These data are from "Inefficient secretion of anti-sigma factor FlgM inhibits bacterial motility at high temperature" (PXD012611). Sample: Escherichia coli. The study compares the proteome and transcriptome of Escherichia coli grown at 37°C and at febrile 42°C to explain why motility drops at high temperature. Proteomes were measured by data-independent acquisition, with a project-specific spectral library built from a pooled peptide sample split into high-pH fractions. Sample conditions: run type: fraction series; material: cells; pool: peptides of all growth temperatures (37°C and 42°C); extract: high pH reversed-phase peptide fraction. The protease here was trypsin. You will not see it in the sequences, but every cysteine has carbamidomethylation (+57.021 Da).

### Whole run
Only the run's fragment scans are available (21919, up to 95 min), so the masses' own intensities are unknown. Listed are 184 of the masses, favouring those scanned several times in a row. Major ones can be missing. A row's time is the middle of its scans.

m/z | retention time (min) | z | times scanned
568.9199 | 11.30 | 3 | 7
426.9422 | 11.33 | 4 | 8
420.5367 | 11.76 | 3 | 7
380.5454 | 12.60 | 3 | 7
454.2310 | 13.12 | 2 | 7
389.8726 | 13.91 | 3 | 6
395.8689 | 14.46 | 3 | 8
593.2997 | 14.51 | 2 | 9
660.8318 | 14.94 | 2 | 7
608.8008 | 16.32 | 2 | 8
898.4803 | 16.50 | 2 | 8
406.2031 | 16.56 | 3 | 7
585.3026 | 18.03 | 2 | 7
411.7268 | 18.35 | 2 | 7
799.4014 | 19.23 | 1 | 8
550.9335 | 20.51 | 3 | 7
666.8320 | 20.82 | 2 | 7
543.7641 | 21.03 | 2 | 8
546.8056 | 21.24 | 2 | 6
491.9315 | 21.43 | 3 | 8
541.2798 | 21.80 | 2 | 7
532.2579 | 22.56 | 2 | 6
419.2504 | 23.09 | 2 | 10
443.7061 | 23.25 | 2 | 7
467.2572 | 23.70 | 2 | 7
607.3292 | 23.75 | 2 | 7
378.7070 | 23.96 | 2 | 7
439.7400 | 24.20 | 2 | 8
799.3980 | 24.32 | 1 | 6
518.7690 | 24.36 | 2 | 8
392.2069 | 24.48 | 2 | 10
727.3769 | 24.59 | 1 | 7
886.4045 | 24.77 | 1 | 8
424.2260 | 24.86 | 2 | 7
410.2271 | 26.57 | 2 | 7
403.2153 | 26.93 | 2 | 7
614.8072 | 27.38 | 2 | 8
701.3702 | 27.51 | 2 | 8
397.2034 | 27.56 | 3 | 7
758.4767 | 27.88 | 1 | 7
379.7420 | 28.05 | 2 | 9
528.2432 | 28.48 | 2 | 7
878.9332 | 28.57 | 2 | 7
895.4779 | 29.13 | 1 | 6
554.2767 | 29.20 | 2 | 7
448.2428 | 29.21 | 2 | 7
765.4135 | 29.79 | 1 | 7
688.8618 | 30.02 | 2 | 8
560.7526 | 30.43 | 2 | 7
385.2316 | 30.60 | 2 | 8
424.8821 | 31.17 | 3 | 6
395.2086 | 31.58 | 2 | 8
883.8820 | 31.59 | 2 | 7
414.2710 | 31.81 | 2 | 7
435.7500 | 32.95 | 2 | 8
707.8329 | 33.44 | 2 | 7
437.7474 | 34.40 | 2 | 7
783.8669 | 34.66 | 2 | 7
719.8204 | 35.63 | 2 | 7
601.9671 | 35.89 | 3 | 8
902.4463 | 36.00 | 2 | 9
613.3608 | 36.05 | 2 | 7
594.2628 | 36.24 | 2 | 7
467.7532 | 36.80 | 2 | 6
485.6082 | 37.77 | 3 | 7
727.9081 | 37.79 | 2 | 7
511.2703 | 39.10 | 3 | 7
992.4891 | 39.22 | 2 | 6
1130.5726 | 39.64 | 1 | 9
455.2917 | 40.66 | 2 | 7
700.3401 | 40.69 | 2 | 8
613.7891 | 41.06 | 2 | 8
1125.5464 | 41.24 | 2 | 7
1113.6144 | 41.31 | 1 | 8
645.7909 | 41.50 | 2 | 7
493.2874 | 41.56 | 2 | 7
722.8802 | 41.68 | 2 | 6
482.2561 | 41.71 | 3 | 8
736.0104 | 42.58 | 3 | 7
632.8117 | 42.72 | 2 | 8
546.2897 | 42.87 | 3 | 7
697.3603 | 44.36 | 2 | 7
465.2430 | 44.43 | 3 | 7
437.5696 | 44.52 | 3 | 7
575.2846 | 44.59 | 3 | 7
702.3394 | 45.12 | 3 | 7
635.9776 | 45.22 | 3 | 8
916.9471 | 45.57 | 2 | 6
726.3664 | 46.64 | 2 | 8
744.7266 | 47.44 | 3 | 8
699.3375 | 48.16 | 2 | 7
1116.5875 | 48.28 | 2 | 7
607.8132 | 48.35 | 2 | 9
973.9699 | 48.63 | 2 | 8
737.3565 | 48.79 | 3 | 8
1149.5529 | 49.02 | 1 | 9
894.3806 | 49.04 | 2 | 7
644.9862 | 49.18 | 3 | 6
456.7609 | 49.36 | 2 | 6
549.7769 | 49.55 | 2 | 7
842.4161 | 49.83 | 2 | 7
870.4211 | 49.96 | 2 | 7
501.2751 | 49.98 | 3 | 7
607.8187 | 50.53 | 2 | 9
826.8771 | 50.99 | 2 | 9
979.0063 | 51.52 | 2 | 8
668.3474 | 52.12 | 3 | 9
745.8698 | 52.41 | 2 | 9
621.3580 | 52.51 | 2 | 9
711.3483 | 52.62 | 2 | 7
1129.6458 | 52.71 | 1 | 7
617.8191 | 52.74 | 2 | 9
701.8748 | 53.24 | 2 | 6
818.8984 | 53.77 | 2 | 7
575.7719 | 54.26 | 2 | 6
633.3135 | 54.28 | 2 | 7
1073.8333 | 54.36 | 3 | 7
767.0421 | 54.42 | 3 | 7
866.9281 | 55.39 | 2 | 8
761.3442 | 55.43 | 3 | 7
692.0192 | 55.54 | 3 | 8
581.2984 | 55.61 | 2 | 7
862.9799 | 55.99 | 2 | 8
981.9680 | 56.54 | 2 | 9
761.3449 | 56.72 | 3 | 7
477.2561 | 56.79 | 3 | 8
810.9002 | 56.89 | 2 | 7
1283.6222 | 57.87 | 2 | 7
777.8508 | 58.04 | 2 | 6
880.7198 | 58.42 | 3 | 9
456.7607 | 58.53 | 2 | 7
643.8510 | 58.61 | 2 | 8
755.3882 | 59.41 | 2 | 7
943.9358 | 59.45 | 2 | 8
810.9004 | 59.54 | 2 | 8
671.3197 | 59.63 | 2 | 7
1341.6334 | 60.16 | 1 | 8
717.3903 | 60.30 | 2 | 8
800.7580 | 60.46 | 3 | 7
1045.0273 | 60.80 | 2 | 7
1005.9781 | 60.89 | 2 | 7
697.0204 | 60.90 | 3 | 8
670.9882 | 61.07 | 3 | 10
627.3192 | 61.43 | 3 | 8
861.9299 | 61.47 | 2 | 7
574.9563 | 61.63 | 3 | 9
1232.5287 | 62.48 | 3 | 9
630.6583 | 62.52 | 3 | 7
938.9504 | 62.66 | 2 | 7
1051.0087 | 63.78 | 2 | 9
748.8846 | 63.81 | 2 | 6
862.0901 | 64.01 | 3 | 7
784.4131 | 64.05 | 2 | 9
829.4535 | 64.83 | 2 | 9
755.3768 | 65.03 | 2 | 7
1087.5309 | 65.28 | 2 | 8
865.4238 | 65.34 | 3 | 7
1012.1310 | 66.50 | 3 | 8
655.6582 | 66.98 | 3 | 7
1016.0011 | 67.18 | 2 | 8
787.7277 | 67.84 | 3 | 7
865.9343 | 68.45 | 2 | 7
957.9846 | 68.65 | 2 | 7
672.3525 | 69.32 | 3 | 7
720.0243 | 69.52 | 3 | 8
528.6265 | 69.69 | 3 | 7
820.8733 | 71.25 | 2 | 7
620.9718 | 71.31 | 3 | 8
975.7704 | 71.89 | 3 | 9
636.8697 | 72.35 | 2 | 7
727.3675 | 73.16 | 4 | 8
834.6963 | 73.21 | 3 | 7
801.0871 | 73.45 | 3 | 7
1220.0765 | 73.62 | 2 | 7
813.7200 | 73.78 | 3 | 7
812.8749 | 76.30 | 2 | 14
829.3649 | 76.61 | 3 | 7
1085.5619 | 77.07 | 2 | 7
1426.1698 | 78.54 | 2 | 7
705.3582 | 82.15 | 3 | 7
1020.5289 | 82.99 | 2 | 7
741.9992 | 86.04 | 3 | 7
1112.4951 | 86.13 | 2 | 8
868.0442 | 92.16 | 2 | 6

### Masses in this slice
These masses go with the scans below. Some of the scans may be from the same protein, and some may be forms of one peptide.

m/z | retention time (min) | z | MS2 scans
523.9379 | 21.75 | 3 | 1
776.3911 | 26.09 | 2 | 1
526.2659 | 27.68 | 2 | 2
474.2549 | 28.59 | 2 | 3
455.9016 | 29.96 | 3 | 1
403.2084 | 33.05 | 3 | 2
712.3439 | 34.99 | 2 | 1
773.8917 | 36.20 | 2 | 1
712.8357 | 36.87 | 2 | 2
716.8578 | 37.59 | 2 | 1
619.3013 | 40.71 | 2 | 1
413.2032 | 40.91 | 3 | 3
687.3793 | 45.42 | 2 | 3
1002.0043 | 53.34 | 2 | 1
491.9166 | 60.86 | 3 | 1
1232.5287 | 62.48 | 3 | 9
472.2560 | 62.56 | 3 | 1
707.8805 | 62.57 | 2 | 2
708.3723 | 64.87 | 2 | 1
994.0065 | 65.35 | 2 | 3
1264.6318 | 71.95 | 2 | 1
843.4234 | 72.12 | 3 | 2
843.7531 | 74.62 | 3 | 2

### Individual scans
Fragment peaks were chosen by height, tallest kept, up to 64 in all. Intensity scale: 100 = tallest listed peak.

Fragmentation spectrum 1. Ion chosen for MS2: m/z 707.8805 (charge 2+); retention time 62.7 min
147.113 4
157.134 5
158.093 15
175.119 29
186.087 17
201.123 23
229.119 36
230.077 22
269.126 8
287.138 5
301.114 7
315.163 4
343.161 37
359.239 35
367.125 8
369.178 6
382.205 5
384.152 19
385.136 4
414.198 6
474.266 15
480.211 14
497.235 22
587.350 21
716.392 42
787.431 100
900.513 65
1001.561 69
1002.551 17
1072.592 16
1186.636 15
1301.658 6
Hits:
#1 IDNATLAELDALR | near certain, 99%
Peak annotations: 175.119 = y1, 359.239 = y3, 474.266 = y4, 587.350 = y5, 716.392 = y6, 787.431 = y7, 900.513 = y8, 1001.561 = y9, 1072.592 = y10, 1186.636 = y11, 1301.658 = y12, 229.119 = b2, 343.161 = b3, 414.198 = b4, 158.093 = y1-NH3, 497.235 = b5-H2O, 201.123 = a2, 315.163 = a3, 186.087 = int(NA), 230.077 = int(DN), 301.114 = int(DNA)

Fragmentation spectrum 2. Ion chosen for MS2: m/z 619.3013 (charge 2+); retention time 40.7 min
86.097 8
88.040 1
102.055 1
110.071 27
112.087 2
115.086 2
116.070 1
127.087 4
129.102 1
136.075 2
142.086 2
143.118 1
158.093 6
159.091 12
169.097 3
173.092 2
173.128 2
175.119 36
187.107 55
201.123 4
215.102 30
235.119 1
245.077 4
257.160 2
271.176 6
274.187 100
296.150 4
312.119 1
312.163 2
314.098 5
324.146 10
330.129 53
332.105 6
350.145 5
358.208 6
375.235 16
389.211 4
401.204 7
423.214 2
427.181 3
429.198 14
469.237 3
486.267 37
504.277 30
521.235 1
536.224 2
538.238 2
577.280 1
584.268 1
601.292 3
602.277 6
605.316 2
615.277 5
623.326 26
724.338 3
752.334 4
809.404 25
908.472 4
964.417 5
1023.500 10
Hits:
#1 DVDVWHPDVR | near certain, 99%
Peak annotations: 175.119 = y1, 274.187 = y2, 389.211 = y3, 486.267 = y4, 623.326 = y5, 312.163 = y5++, 809.404 = y6, 908.472 = y7, 1023.500 = y8, 215.102 = b2, 330.129 = b3, 429.198 = b4, 615.277 = b5, 752.334 = b6, 964.417 = b8, 158.093 = y1-NH3, 257.160 = y2-NH3, 469.237 = y4-NH3, 605.316 = y5-H2O, 312.119 = b3-H2O, 88.040 = a1, 187.107 = a2, 401.204 = a4, 724.338 = a6, 235.119 = int(HP), 296.150 = int(WH-CO), 324.146 = int(WH), 350.145 = int(HPD), 423.214 = int(VWH), 536.224 = int(WHPD), 538.238 = int(DVWH), 110.071 = imm(H), 112.087 = imm(R-NH3), 159.091 = imm(W)

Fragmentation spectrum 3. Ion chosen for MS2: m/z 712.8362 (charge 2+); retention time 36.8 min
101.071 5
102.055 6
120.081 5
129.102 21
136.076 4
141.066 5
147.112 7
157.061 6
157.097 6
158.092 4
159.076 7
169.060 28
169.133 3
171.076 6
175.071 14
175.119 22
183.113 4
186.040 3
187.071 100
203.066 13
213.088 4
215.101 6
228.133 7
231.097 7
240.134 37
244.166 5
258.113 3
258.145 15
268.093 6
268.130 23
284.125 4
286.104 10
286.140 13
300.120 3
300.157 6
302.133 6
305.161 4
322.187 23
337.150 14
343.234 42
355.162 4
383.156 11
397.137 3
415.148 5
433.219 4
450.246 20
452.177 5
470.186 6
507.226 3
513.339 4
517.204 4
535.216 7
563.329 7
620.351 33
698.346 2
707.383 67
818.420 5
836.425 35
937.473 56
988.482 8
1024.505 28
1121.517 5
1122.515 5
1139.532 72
Hits:
#1 EGVN(deam)STESGLQFR | near certain, 99%
Peak annotations: 175.119 = y1, 322.187 = y2, 450.246 = y3, 563.329 = y4, 620.351 = y5, 707.383 = y6, 836.425 = y7, 937.473 = y8, 1024.505 = y9, 1139.532 = y10, 187.071 = b2, 286.140 = b3, 158.092 = y1-NH3, 305.161 = y2-NH3, 433.219 = y3-NH3, 818.420 = y7-H2O, 1121.517 = y10-H2O, 1122.515 = y10-NH3, 169.060 = b2-H2O, 268.130 = b3-H2O, 383.156 = b4-H2O, 470.186 = b5-H2O, 102.055 = a1, 159.076 = a2, 258.145 = a3, 129.102 = int(GV-CO), 157.097 = int(GV), 175.071 = int(N(deam)S-CO), 203.066 = int(N(deam)S), 213.088 = int(TE-H2O), 215.101 = int(VN(deam)), 231.097 = int(TE), 284.125 = int(VN(deam)S-H2O), 302.133 = int(VN(deam)S), 101.071 = imm(Q), 120.081 = imm(F)

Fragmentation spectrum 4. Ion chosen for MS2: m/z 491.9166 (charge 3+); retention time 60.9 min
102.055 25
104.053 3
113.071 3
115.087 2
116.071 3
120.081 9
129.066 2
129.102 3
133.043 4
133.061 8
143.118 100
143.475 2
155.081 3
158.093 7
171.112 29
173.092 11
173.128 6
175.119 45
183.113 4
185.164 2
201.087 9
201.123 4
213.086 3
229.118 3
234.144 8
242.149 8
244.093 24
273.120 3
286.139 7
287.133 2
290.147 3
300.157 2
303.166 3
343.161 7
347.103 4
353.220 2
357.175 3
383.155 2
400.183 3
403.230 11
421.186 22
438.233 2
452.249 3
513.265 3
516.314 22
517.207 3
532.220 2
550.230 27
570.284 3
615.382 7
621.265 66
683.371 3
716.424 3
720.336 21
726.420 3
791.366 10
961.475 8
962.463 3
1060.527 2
Hits:
#1 GIDQVGLAVAEMDR | near certain, 99%
Peak annotations: 175.119 = y1, 290.147 = y2, 421.186 = y3, 550.230 = y4, 621.265 = y5, 720.336 = y6, 791.366 = y7, 961.475 = y9, 171.112 = b2, 286.139 = b3, 513.265 = b5, 570.284 = b6, 683.371 = b7, 158.093 = y1-NH3, 273.120 = y2-NH3, 532.220 = y4-H2O, 143.118 = a2, 173.092 = int(AE-CO), 201.087 = int(AE), 201.123 = int(ID-CO), 229.118 = int(ID), 242.149 = int(GLA), 244.093 = int(DQ), 300.157 = int(VAE), 343.161 = int(DQV), 357.175 = int(IDQ), 400.183 = int(DQVG), 102.055 = imm(E), 104.053 = imm(M)
Probably co-isolated: CADLGLETVIVER (3+, m/z 492.26): 347.103 = b3, 403.230 = y3, 516.314 = y4, 517.207 = b5, 615.382 = y5, 716.424 = y6

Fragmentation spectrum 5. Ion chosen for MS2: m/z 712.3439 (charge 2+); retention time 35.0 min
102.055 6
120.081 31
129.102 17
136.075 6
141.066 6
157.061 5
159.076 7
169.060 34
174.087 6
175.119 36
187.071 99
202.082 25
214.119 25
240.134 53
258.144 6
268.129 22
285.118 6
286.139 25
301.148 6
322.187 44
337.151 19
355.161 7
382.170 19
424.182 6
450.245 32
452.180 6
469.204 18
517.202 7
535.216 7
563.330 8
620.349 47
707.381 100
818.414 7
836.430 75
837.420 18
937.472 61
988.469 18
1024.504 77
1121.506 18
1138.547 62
Relative to scan 3, the neutral mass is about 0.98 Da lighter. Recurring here: scan 3's y2, y3, y4, y5, y6, y7, y8 and y9. Moved by the same mass: scan 3's y10 to 1138.547.
Hits:
#1 EGVNSTESGLQFR | near certain, 99%
Peak annotations: 175.119 = y1, 322.187 = y2, 450.245 = y3, 563.330 = y4, 620.349 = y5, 707.381 = y6, 836.430 = y7, 937.472 = y8, 1024.504 = y9, 1138.547 = y10, 187.071 = b2, 286.139 = b3, 818.414 = y7-H2O, 169.060 = b2-H2O, 268.129 = b3-H2O, 382.170 = b4-H2O, 469.204 = b5-H2O, 102.055 = a1, 159.076 = a2, 258.144 = a3, 174.087 = int(NS-CO), 202.082 = int(NS), 214.119 = int(VN), 301.148 = int(VNS), 120.081 = imm(F)

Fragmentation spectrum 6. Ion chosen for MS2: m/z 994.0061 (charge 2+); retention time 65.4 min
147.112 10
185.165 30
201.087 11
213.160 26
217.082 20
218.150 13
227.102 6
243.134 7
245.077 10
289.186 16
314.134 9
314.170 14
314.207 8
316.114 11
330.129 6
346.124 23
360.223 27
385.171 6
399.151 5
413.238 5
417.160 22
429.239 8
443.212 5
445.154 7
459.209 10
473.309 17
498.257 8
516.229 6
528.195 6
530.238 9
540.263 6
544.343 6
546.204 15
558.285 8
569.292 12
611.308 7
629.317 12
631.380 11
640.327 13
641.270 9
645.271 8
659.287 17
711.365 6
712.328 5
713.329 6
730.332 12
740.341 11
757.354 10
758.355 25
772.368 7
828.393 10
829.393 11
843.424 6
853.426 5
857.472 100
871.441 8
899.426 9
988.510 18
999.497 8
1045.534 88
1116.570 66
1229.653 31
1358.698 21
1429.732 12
Hits:
#1 LVTDEAELAGMPESALAAAK | near certain, 99%
Peak annotations: 147.112 = y1, 218.150 = y2, 289.186 = y3, 360.223 = y4, 473.309 = y5, 544.343 = y6, 631.380 = y7, 857.472 = y9, 988.510 = y10, 1045.534 = y11, 1116.570 = y12, 1229.653 = y13, 1358.698 = y14, 1429.732 = y15, 213.160 = b2, 314.207 = b3, 629.317 = b6, 758.355 = b7, 871.441 = b8, 999.497 = b10, 828.393 = y17-H2O++, 540.263 = b5-H2O, 611.308 = b6-H2O, 740.341 = b7-H2O, 853.426 = b8-H2O, 185.165 = a2, 201.087 = int(EA), 217.082 = int(TD), 227.102 = int(PE), 243.134 = int(EL), 245.077 = int(DE), 314.134 = int(PES), 314.170 = int(AEL), 316.114 = int(DEA), 330.129 = int(EAE), 346.124 = int(TDE), 385.171 = int(PESA), 417.160 = int(TDEA), 443.212 = int(EAEL), 445.154 = int(DEAE), 498.257 = int(PESAL), 569.292 = int(PESALA)

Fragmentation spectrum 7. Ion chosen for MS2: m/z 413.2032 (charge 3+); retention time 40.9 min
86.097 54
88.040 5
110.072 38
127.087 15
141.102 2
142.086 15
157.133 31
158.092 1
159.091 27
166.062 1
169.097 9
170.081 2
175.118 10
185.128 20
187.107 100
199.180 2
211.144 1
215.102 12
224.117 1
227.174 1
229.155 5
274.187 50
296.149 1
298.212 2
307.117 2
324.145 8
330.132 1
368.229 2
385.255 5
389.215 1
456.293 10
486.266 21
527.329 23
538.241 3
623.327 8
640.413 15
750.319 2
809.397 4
The same neutral mass as scan 2, in a different charge state and at about the same time. Recurring here: that scan's b2, b3, y1, y2, y3, y4, y5 and y6.
Hits:
#1 DVDVWHPDVR | near certain, 99%
Peak annotations: 175.118 = y1, 274.187 = y2, 389.215 = y3, 486.266 = y4, 623.327 = y5, 809.397 = y6, 215.102 = b2, 330.132 = b3, 158.092 = y1-NH3, 88.040 = a1, 187.107 = a2, 296.149 = int(WH-CO), 324.145 = int(WH), 538.241 = int(DVWH), 110.072 = imm(H), 159.091 = imm(W)

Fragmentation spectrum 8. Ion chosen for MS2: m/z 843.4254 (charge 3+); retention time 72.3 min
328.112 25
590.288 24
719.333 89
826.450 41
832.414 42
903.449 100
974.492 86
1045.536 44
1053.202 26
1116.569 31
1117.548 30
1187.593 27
Hits:
#1 VTQQNAALVEESAAAAAALEEQASR | very likely, 90%
Peak annotations: 590.288 = y5, 719.333 = y6, 832.414 = y7, 903.449 = y8, 974.492 = y9, 1045.536 = y10, 1116.569 = y11, 1187.593 = y12, 826.450 = b8

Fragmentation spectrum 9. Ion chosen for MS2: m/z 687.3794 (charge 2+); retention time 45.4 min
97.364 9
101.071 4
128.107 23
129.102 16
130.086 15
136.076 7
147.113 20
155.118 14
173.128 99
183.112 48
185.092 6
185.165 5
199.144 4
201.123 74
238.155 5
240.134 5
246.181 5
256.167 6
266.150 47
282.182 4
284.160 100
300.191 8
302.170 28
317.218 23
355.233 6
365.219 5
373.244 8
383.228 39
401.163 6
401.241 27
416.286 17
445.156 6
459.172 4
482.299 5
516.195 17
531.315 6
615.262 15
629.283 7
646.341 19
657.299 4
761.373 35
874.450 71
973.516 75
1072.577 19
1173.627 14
Hits:
#1 VTTVVIDDDVAVK | near certain, 99%
Peak annotations: 147.113 = y1, 246.181 = y2, 317.218 = y3, 416.286 = y4, 531.315 = y5, 646.341 = y6, 761.373 = y7, 874.450 = y8, 973.516 = y9, 1072.577 = y10, 1173.627 = y11, 201.123 = b2, 302.170 = b3, 401.241 = b4, 129.102 = y1-H2O, 130.086 = y1-NH3, 300.191 = y3-NH3, 183.112 = b2-H2O, 284.160 = b3-H2O, 383.228 = b4-H2O, 482.299 = b5-H2O, 173.128 = a2, 373.244 = a4, 199.144 = int(VV), 401.163 = int(DDVA), 445.156 = int(DDDV), 459.172 = int(IDDD)

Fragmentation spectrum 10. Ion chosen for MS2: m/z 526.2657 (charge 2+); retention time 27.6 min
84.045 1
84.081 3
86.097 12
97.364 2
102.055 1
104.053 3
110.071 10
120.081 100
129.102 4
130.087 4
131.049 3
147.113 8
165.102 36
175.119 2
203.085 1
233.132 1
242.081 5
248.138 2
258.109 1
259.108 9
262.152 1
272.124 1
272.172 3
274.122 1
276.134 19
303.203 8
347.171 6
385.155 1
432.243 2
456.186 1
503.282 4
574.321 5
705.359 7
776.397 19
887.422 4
Hits:
#1 FQAMAAEGVK | near certain, 99%
Peak annotations: 147.113 = y1, 303.203 = y3, 432.243 = y4, 503.282 = y5, 574.321 = y6, 705.359 = y7, 776.397 = y8, 276.134 = b2, 347.171 = b3, 129.102 = y1-H2O, 130.087 = y1-NH3, 259.108 = b2-NH3, 248.138 = a2, 203.085 = int(AM), 258.109 = int(AEG), 272.124 = int(AAE), 274.122 = int(AMA), 84.045 = imm(E-H2O), 84.081 = imm(K-NH3), 102.055 = imm(E), 104.053 = imm(M), 120.081 = imm(F)

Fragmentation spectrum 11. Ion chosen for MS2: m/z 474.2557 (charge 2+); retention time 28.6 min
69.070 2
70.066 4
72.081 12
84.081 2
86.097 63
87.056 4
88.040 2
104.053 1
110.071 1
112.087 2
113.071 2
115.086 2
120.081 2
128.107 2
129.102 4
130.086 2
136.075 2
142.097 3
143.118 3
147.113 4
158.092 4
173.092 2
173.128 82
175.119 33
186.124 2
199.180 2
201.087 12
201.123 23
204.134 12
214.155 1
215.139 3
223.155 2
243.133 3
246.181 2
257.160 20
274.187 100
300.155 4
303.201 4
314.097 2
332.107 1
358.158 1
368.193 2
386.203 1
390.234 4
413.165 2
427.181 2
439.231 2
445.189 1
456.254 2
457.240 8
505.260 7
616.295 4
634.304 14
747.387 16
Hits:
#1 SLIEDSVGK | near certain, 99%
Peak annotations: 147.113 = y1, 204.134 = y2, 303.201 = y3, 390.234 = y4, 505.260 = y5, 634.304 = y6, 747.387 = y7, 201.123 = b2, 129.102 = y1-H2O, 130.086 = y1-NH3, 186.124 = y2-H2O, 616.295 = y6-H2O, 173.128 = a2, 215.139 = int(IE-CO), 243.133 = int(IE), 314.097 = int(EDS-H2O), 332.107 = int(EDS), 358.158 = int(IED), 445.189 = int(IEDS), 72.081 = imm(V), 84.081 = imm(K-NH3), 86.097 = imm(L/I), 88.040 = imm(D)

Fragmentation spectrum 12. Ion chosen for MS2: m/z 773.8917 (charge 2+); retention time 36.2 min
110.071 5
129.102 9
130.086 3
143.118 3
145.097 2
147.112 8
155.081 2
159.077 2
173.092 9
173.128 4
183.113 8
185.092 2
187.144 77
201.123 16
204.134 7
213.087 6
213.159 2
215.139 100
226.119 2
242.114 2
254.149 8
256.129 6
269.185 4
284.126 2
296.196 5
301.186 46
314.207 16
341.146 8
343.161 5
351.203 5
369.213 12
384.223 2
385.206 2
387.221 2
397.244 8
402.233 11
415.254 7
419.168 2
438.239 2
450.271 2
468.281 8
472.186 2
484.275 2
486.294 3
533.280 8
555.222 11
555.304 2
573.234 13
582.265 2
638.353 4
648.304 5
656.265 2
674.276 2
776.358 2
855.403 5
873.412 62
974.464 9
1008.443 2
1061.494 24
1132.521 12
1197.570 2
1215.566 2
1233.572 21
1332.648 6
Hits:
#1 TLVTASTPGADMTPGK | near certain, 99%
Peak annotations: 147.112 = y1, 204.134 = y2, 301.186 = y3, 402.233 = y4, 533.280 = y5, 648.304 = y6, 776.358 = y8, 873.412 = y9, 974.464 = y10, 1061.494 = y11, 1132.521 = y12, 1233.572 = y13, 1332.648 = y14, 215.139 = b2, 314.207 = b3, 415.254 = b4, 486.294 = b5, 129.102 = y1-H2O, 130.086 = y1-NH3, 384.223 = y4-H2O, 385.206 = y4-NH3, 855.403 = y9-H2O, 1215.566 = y13-H2O, 296.196 = b3-H2O, 397.244 = b4-H2O, 468.281 = b5-H2O, 555.304 = b6-H2O, 187.144 = a2, 145.097 = int(TA-CO), 155.081 = int(PG), 159.077 = int(AS), 173.092 = int(TA), 173.128 = int(VT-CO), 183.113 = int(VT-H2O), 201.123 = int(VT), 213.159 = int(LV), 226.119 = int(PGA), 256.129 = int(TPG), 341.146 = int(PGAD), 343.161 = int(STPG), 472.186 = int(PGADM), 573.234 = int(PGADMT)

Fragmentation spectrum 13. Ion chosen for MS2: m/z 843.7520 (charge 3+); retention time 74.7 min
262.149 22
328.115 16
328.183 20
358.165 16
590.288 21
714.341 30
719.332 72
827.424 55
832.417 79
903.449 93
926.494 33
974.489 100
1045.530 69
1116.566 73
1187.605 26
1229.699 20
Against scan 8, this peptide measures about 0.98 Da heavier. The peaks in common include scan 8's y5, y6, y7, y8, y9, y10, y11 and y12. Moved by the same mass: that scan's b8 to 827.424.
Hits:
#1 VTQQN(deam)AALVEESAAAAAALEEQASR | likely, 80%
#2 VTQ(deam)QNAALVEESAAAAAALEEQASR | long shot, 10%
#3 VTQQ(deam)NAALVEESAAAAAALEEQASR | long shot, 10%
Peak annotations (first sequence): 262.149 = y2, 590.288 = y5, 719.332 = y6, 832.417 = y7, 903.449 = y8, 974.489 = y9, 1045.530 = y10, 1116.566 = y11, 1187.605 = y12, 714.341 = b7, 827.424 = b8, 926.494 = b9

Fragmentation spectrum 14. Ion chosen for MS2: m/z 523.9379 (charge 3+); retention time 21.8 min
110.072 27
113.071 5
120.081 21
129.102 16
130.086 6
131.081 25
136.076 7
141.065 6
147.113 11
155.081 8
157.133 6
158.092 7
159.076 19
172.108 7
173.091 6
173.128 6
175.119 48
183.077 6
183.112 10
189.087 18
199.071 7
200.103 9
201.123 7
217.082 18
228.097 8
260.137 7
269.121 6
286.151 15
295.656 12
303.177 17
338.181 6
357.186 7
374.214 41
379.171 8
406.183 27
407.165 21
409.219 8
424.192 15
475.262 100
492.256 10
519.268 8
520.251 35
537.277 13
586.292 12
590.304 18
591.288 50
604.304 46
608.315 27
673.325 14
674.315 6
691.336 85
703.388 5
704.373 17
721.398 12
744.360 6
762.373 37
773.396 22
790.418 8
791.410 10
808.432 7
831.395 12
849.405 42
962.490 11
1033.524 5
Hits:
#1 QASHLALSASETAQR | near certain, 99%
Peak annotations: 175.119 = y1, 303.177 = y2, 374.214 = y3, 475.262 = y4, 604.304 = y5, 691.336 = y6, 762.373 = y7, 849.405 = y8, 962.490 = y9, 1033.524 = y10, 200.103 = b2, 424.192 = b4, 537.277 = b5, 608.315 = b6, 721.398 = b7, 808.432 = b8, 158.092 = y1-NH3, 286.151 = y2-NH3, 357.186 = y3-NH3, 586.292 = y5-H2O, 673.325 = y6-H2O, 674.315 = y6-NH3, 744.360 = y7-H2O, 831.395 = y8-H2O, 183.077 = b2-NH3, 269.121 = b3-H2O, 406.183 = b4-H2O, 407.165 = b4-NH3, 519.268 = b5-H2O, 520.251 = b5-NH3, 260.137 = b5-H2O++, 590.304 = b6-H2O, 591.288 = b6-NH3, 295.656 = b6-H2O++, 703.388 = b7-H2O, 704.373 = b7-NH3, 790.418 = b8-H2O, 791.410 = b8-NH3, 172.108 = a2, 131.081 = int(AS-CO), 141.065 = int(AS-H2O), 155.081 = int(TA-H2O), 159.076 = int(AS), 173.091 = int(TA), 173.128 = int(LS-CO), 183.112 = int(LS-H2O), 189.087 = int(SE-CO), 199.071 = int(SE-H2O), 201.123 = int(LS), 217.082 = int(SE), 338.181 = int(SHL), 409.219 = int(ASHL), 110.072 = imm(H)

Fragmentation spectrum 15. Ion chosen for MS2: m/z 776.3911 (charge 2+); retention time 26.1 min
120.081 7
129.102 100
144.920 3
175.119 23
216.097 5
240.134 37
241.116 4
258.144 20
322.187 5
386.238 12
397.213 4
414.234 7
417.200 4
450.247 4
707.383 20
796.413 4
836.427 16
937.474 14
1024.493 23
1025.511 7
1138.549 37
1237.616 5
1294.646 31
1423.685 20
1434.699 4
Relative to scan 5, this peptide measures about 128.09 Da heavier. Recurring here: scan 5's y1, y2, y3, y6, y7, y8, y9 and y10. Shifted by that mass: that scan's b3 to 414.234 (b4 here).
Hits:
#1 KEGVNSTESGLQFR | near certain, 99%
Peak annotations: 175.119 = y1, 322.187 = y2, 450.247 = y3, 707.383 = y6, 836.427 = y7, 937.474 = y8, 1024.493 = y9, 1138.549 = y10, 1237.616 = y11, 1294.646 = y12, 1423.685 = y13, 258.144 = b2, 414.234 = b4, 240.134 = b2-H2O, 241.116 = b2-NH3, 397.213 = b4-NH3, 386.238 = a4, 120.081 = imm(F)

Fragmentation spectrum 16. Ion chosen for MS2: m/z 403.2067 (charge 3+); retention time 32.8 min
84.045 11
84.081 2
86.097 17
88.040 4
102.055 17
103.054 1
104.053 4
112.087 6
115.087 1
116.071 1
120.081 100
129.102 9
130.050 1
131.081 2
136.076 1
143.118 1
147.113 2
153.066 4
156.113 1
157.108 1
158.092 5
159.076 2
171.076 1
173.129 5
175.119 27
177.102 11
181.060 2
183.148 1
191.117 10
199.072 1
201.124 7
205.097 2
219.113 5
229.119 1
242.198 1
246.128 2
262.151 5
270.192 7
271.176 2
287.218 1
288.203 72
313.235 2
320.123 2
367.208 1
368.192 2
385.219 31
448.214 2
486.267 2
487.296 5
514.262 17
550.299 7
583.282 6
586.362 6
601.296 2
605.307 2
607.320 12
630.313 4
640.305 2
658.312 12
Hits:
#1 RIDESGFDIR | near certain, 99%
Peak annotations: 175.119 = y1, 288.203 = y2, 550.299 = y4, 607.320 = y5, 270.192 = b2, 385.219 = b3, 514.262 = b4, 601.296 = b5, 658.312 = b6, 157.108 = y1-H2O, 158.092 = y1-NH3, 271.176 = y2-NH3, 367.208 = b3-H2O, 368.192 = b3-NH3, 583.282 = b5-H2O, 640.305 = b6-H2O, 242.198 = a2, 486.267 = a4, 177.102 = int(GF-CO), 201.124 = int(ID-CO), 205.097 = int(GF), 229.119 = int(ID), 320.123 = int(GFD), 84.045 = imm(E-H2O), 86.097 = imm(L/I), 88.040 = imm(D), 102.055 = imm(E), 112.087 = imm(R-NH3), 120.081 = imm(F)

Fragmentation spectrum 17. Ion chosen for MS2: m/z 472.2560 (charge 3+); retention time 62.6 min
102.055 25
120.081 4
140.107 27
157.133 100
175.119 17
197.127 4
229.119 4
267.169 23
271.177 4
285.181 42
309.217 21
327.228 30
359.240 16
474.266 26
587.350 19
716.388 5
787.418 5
The same neutral mass as scan 1, in a different charge state and at about the same time. The peaks in common include scan 1's b2, y1, y3, y4, y5, y6 and y7.
Hits:
#1 IDNATLAELDALR | near certain, 99%
Peak annotations: 175.119 = y1, 359.240 = y3, 474.266 = y4, 587.350 = y5, 716.388 = y6, 787.418 = y7, 229.119 = b2, 271.177 = y2-NH3, 102.055 = imm(E)

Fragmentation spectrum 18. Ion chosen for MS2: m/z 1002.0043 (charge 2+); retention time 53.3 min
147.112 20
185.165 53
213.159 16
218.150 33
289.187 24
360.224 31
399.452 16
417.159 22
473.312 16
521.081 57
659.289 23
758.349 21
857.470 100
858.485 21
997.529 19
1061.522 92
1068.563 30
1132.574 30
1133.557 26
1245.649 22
Relative to scan 6, the neutral mass is about 16.00 Da heavier. Recurring here: that scan's b2, b7, y1, y2, y3, y4, y5 and y9. Shifted by that mass: that scan's y11 to 1061.522, y12 to 1132.574, y13 to 1245.649.
Hits:
#1 LVTDEAELAGM(ox)PESALAAAK | near certain, 99%
Peak annotations: 147.112 = y1, 218.150 = y2, 289.187 = y3, 360.224 = y4, 473.312 = y5, 857.470 = y9, 1061.522 = y11, 1132.574 = y12, 1245.649 = y13, 213.159 = b2, 758.349 = b7, 997.529 = y11-CH4SO, 1068.563 = y12-CH4SO, 185.165 = a2, 417.159 = int(TDEA)

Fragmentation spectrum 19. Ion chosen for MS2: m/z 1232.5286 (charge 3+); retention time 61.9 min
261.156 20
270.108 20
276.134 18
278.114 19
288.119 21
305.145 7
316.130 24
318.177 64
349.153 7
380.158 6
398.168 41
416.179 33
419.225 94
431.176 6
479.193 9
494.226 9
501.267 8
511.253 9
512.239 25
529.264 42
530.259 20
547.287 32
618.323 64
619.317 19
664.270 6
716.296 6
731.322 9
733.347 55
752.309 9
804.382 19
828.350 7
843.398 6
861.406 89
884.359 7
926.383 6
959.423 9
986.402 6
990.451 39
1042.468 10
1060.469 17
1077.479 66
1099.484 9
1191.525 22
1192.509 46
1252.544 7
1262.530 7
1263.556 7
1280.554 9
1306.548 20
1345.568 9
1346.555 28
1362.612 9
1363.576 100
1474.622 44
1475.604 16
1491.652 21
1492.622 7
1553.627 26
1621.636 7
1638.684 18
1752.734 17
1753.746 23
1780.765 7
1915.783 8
Hits: no confident match

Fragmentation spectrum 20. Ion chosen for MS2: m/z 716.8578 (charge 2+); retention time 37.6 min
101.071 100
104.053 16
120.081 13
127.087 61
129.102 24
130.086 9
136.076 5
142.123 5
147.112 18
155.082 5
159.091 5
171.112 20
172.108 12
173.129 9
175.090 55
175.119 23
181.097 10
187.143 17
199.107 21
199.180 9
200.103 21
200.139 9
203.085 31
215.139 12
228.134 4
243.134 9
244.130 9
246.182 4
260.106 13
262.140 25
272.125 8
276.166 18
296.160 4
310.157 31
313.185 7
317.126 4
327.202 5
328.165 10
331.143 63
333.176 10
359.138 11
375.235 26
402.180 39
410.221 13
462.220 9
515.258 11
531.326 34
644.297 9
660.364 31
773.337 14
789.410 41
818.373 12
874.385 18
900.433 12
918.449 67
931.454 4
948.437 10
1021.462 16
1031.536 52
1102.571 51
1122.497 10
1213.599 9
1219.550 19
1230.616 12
Hits:
#1 AMQALEEEGVVTR | near certain, 99%
Peak annotations: 175.119 = y1, 276.166 = y2, 375.235 = y3, 531.326 = y5, 660.364 = y6, 789.410 = y7, 918.449 = y8, 1031.536 = y9, 1102.571 = y10, 203.085 = b2, 331.143 = b3, 402.180 = b4, 515.258 = b5, 900.433 = y8-H2O, 1213.599 = y11-NH3, 175.090 = a2, 172.108 = int(QA-CO), 200.103 = int(QA), 215.139 = int(LE-CO), 243.134 = int(LE), 260.106 = int(MQ), 313.185 = int(QAL), 101.071 = imm(Q), 104.053 = imm(M)

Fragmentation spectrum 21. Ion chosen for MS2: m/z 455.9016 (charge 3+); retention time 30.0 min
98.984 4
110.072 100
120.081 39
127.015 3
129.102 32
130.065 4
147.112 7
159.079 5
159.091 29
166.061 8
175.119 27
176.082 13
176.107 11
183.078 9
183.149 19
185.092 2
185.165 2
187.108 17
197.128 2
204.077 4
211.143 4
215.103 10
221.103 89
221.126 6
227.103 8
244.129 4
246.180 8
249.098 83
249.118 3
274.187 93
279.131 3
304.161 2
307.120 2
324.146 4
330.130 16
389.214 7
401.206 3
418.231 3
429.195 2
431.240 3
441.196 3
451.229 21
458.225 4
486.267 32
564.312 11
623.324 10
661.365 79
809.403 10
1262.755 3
Against scan 2, this peptide measures about 128.09 Da heavier. The peaks in common include that scan's y1, y2, y3, y4, y5 and y6. Moved by the same mass: that scan's b3 to 458.225 (b4 here).
Hits:
#1 KDVDVWHPDVR | near certain, 99%
Peak annotations: 175.119 = y1, 274.187 = y2, 389.214 = y3, 486.267 = y4, 623.324 = y5, 809.403 = y6, 244.129 = b2, 458.225 = b4, 227.103 = b2-NH3, 441.196 = b4-NH3, 221.103 = b4-NH3++, 187.108 = int(DV-CO), 215.103 = int(DV), 324.146 = int(WH), 330.130 = int(DVD), 429.195 = int(DVDV), 110.072 = imm(H), 159.091 = imm(W)

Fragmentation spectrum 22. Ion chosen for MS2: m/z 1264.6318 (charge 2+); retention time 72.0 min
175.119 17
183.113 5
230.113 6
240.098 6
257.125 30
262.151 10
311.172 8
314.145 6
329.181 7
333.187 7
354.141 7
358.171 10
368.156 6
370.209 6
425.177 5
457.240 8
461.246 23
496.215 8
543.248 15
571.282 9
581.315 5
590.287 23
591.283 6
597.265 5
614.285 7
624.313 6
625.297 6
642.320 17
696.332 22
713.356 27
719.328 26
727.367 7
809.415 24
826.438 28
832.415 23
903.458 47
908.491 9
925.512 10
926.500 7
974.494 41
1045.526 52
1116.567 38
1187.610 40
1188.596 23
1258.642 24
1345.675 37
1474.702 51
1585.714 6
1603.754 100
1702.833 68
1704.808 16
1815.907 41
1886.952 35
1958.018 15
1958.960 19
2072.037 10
The same neutral mass as scan 8, at another charge and at about the same time. Recurring here: that scan's y5, y6, y7, y8, y9, y10, y11 and y12.
Hits:
#1 VTQQNAALVEESAAAAAALEEQASR | near certain, 99%
Peak annotations: 175.119 = y1, 262.151 = y2, 333.187 = y3, 461.246 = y4, 590.287 = y5, 719.328 = y6, 832.415 = y7, 903.458 = y8, 974.494 = y9, 1045.526 = y10, 1116.567 = y11, 1187.610 = y12, 1258.642 = y13, 1345.675 = y14, 1474.702 = y15, 1603.754 = y16, 1702.833 = y17, 1815.907 = y18, 1886.952 = y19, 2072.037 = y21, 329.181 = b3, 457.240 = b4, 571.282 = b5, 642.320 = b6, 713.356 = b7, 826.438 = b8, 925.512 = b9, 183.113 = b2-H2O, 311.172 = b3-H2O, 624.313 = b6-H2O, 625.297 = b6-NH3, 696.332 = b7-NH3, 809.415 = b8-NH3, 908.491 = b9-NH3, 230.113 = int(TQ), 257.125 = int(QQ), 314.145 = int(QNA), 358.171 = int(TQQ), 370.209 = int(NAAL)

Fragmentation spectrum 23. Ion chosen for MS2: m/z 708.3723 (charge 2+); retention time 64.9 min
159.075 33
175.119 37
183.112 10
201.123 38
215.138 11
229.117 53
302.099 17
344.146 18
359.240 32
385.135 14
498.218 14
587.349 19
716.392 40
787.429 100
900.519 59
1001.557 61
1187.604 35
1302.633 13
Against scan 1, this peptide measures about 0.98 Da heavier. Shared peaks include scan 1's b2, y1, y3, y5, y6, y7, y8 and y9. Moved by the same mass: scan 1's b3 to 344.146, y11 to 1187.604, y12 to 1302.633.
Hits:
#1 IDN(deam)ATLAELDALR | near certain, 99%
Peak annotations: 175.119 = y1, 359.240 = y3, 587.349 = y5, 716.392 = y6, 787.429 = y7, 900.519 = y8, 1001.557 = y9, 1187.604 = y11, 1302.633 = y12, 229.117 = b2, 344.146 = b3, 498.218 = b5-H2O, 201.123 = a2, 215.138 = int(TL), 302.099 = int(DN(deam)A)

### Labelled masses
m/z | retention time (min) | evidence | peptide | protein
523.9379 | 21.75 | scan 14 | QASHLALSASETAQR | tsr
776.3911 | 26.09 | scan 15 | KEGVNSTESGLQFR | fklB
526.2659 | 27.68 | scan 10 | FQAMAAEGVK | fklB
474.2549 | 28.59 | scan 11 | SLIEDSVGK | tsr
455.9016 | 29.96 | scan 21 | KDVDVWHPDVR | prlC
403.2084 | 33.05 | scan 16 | RIDESGFDIR | rpe
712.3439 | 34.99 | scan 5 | EGVNSTESGLQFR | fklB
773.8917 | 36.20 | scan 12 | TLVTASTPGADMTPGK | flgF
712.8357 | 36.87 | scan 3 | EGVN(deam)STESGLQFR | fklB
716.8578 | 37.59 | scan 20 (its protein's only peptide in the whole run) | AMQALEEEGVVTR | ggaR (rests on one peptide)
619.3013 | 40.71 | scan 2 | DVDVWHPDVR | prlC
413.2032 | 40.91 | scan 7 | DVDVWHPDVR | prlC
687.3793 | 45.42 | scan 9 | VTTVVIDDDVAVK | dhaK
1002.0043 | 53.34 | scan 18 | LVTDEAELAGM(ox)PESALAAAK | prlC
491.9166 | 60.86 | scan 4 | GIDQVGLAVAEMDR | tsr
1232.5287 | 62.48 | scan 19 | unknown | -
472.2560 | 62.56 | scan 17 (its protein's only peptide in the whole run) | IDNATLAELDALR | ytfP (rests on one peptide)
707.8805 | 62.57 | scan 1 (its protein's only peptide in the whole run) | IDNATLAELDALR | ytfP (rests on one peptide)
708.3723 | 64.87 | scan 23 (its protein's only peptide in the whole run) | IDN(deam)ATLAELDALR | ytfP (rests on one peptide)
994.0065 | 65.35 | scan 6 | LVTDEAELAGMPESALAAAK | prlC
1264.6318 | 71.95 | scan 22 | VTQQNAALVEESAAAAAALEEQASR | tsr
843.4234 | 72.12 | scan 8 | VTQQNAALVEESAAAAAALEEQASR | tsr
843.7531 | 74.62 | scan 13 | VTQQN(deam)AALVEESAAAAAALEEQASR (site uncertain) | tsr

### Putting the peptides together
- Scans 2, 6, 7, 18 and 21: 3 peptides of Oligopeptidase A (prlC, P27298). These scans cover residues 180-199 and 382-392 of its 680 residues.
- Scans 3, 5, 10 and 15: 3 peptides of FKBP-type 22 kDa peptidyl-prolyl cis-trans isomerase (fklB, P0A9L3). These scans cover residues 77-86 and 94-107 of its 206 residues.
- Scans 4, 8, 11, 13, 14 and 22: 4 peptides of Methyl-accepting chemotaxis protein I (tsr, P02942). These scans cover residues 325-339, 419-427 and 469-507 of its 551 residues.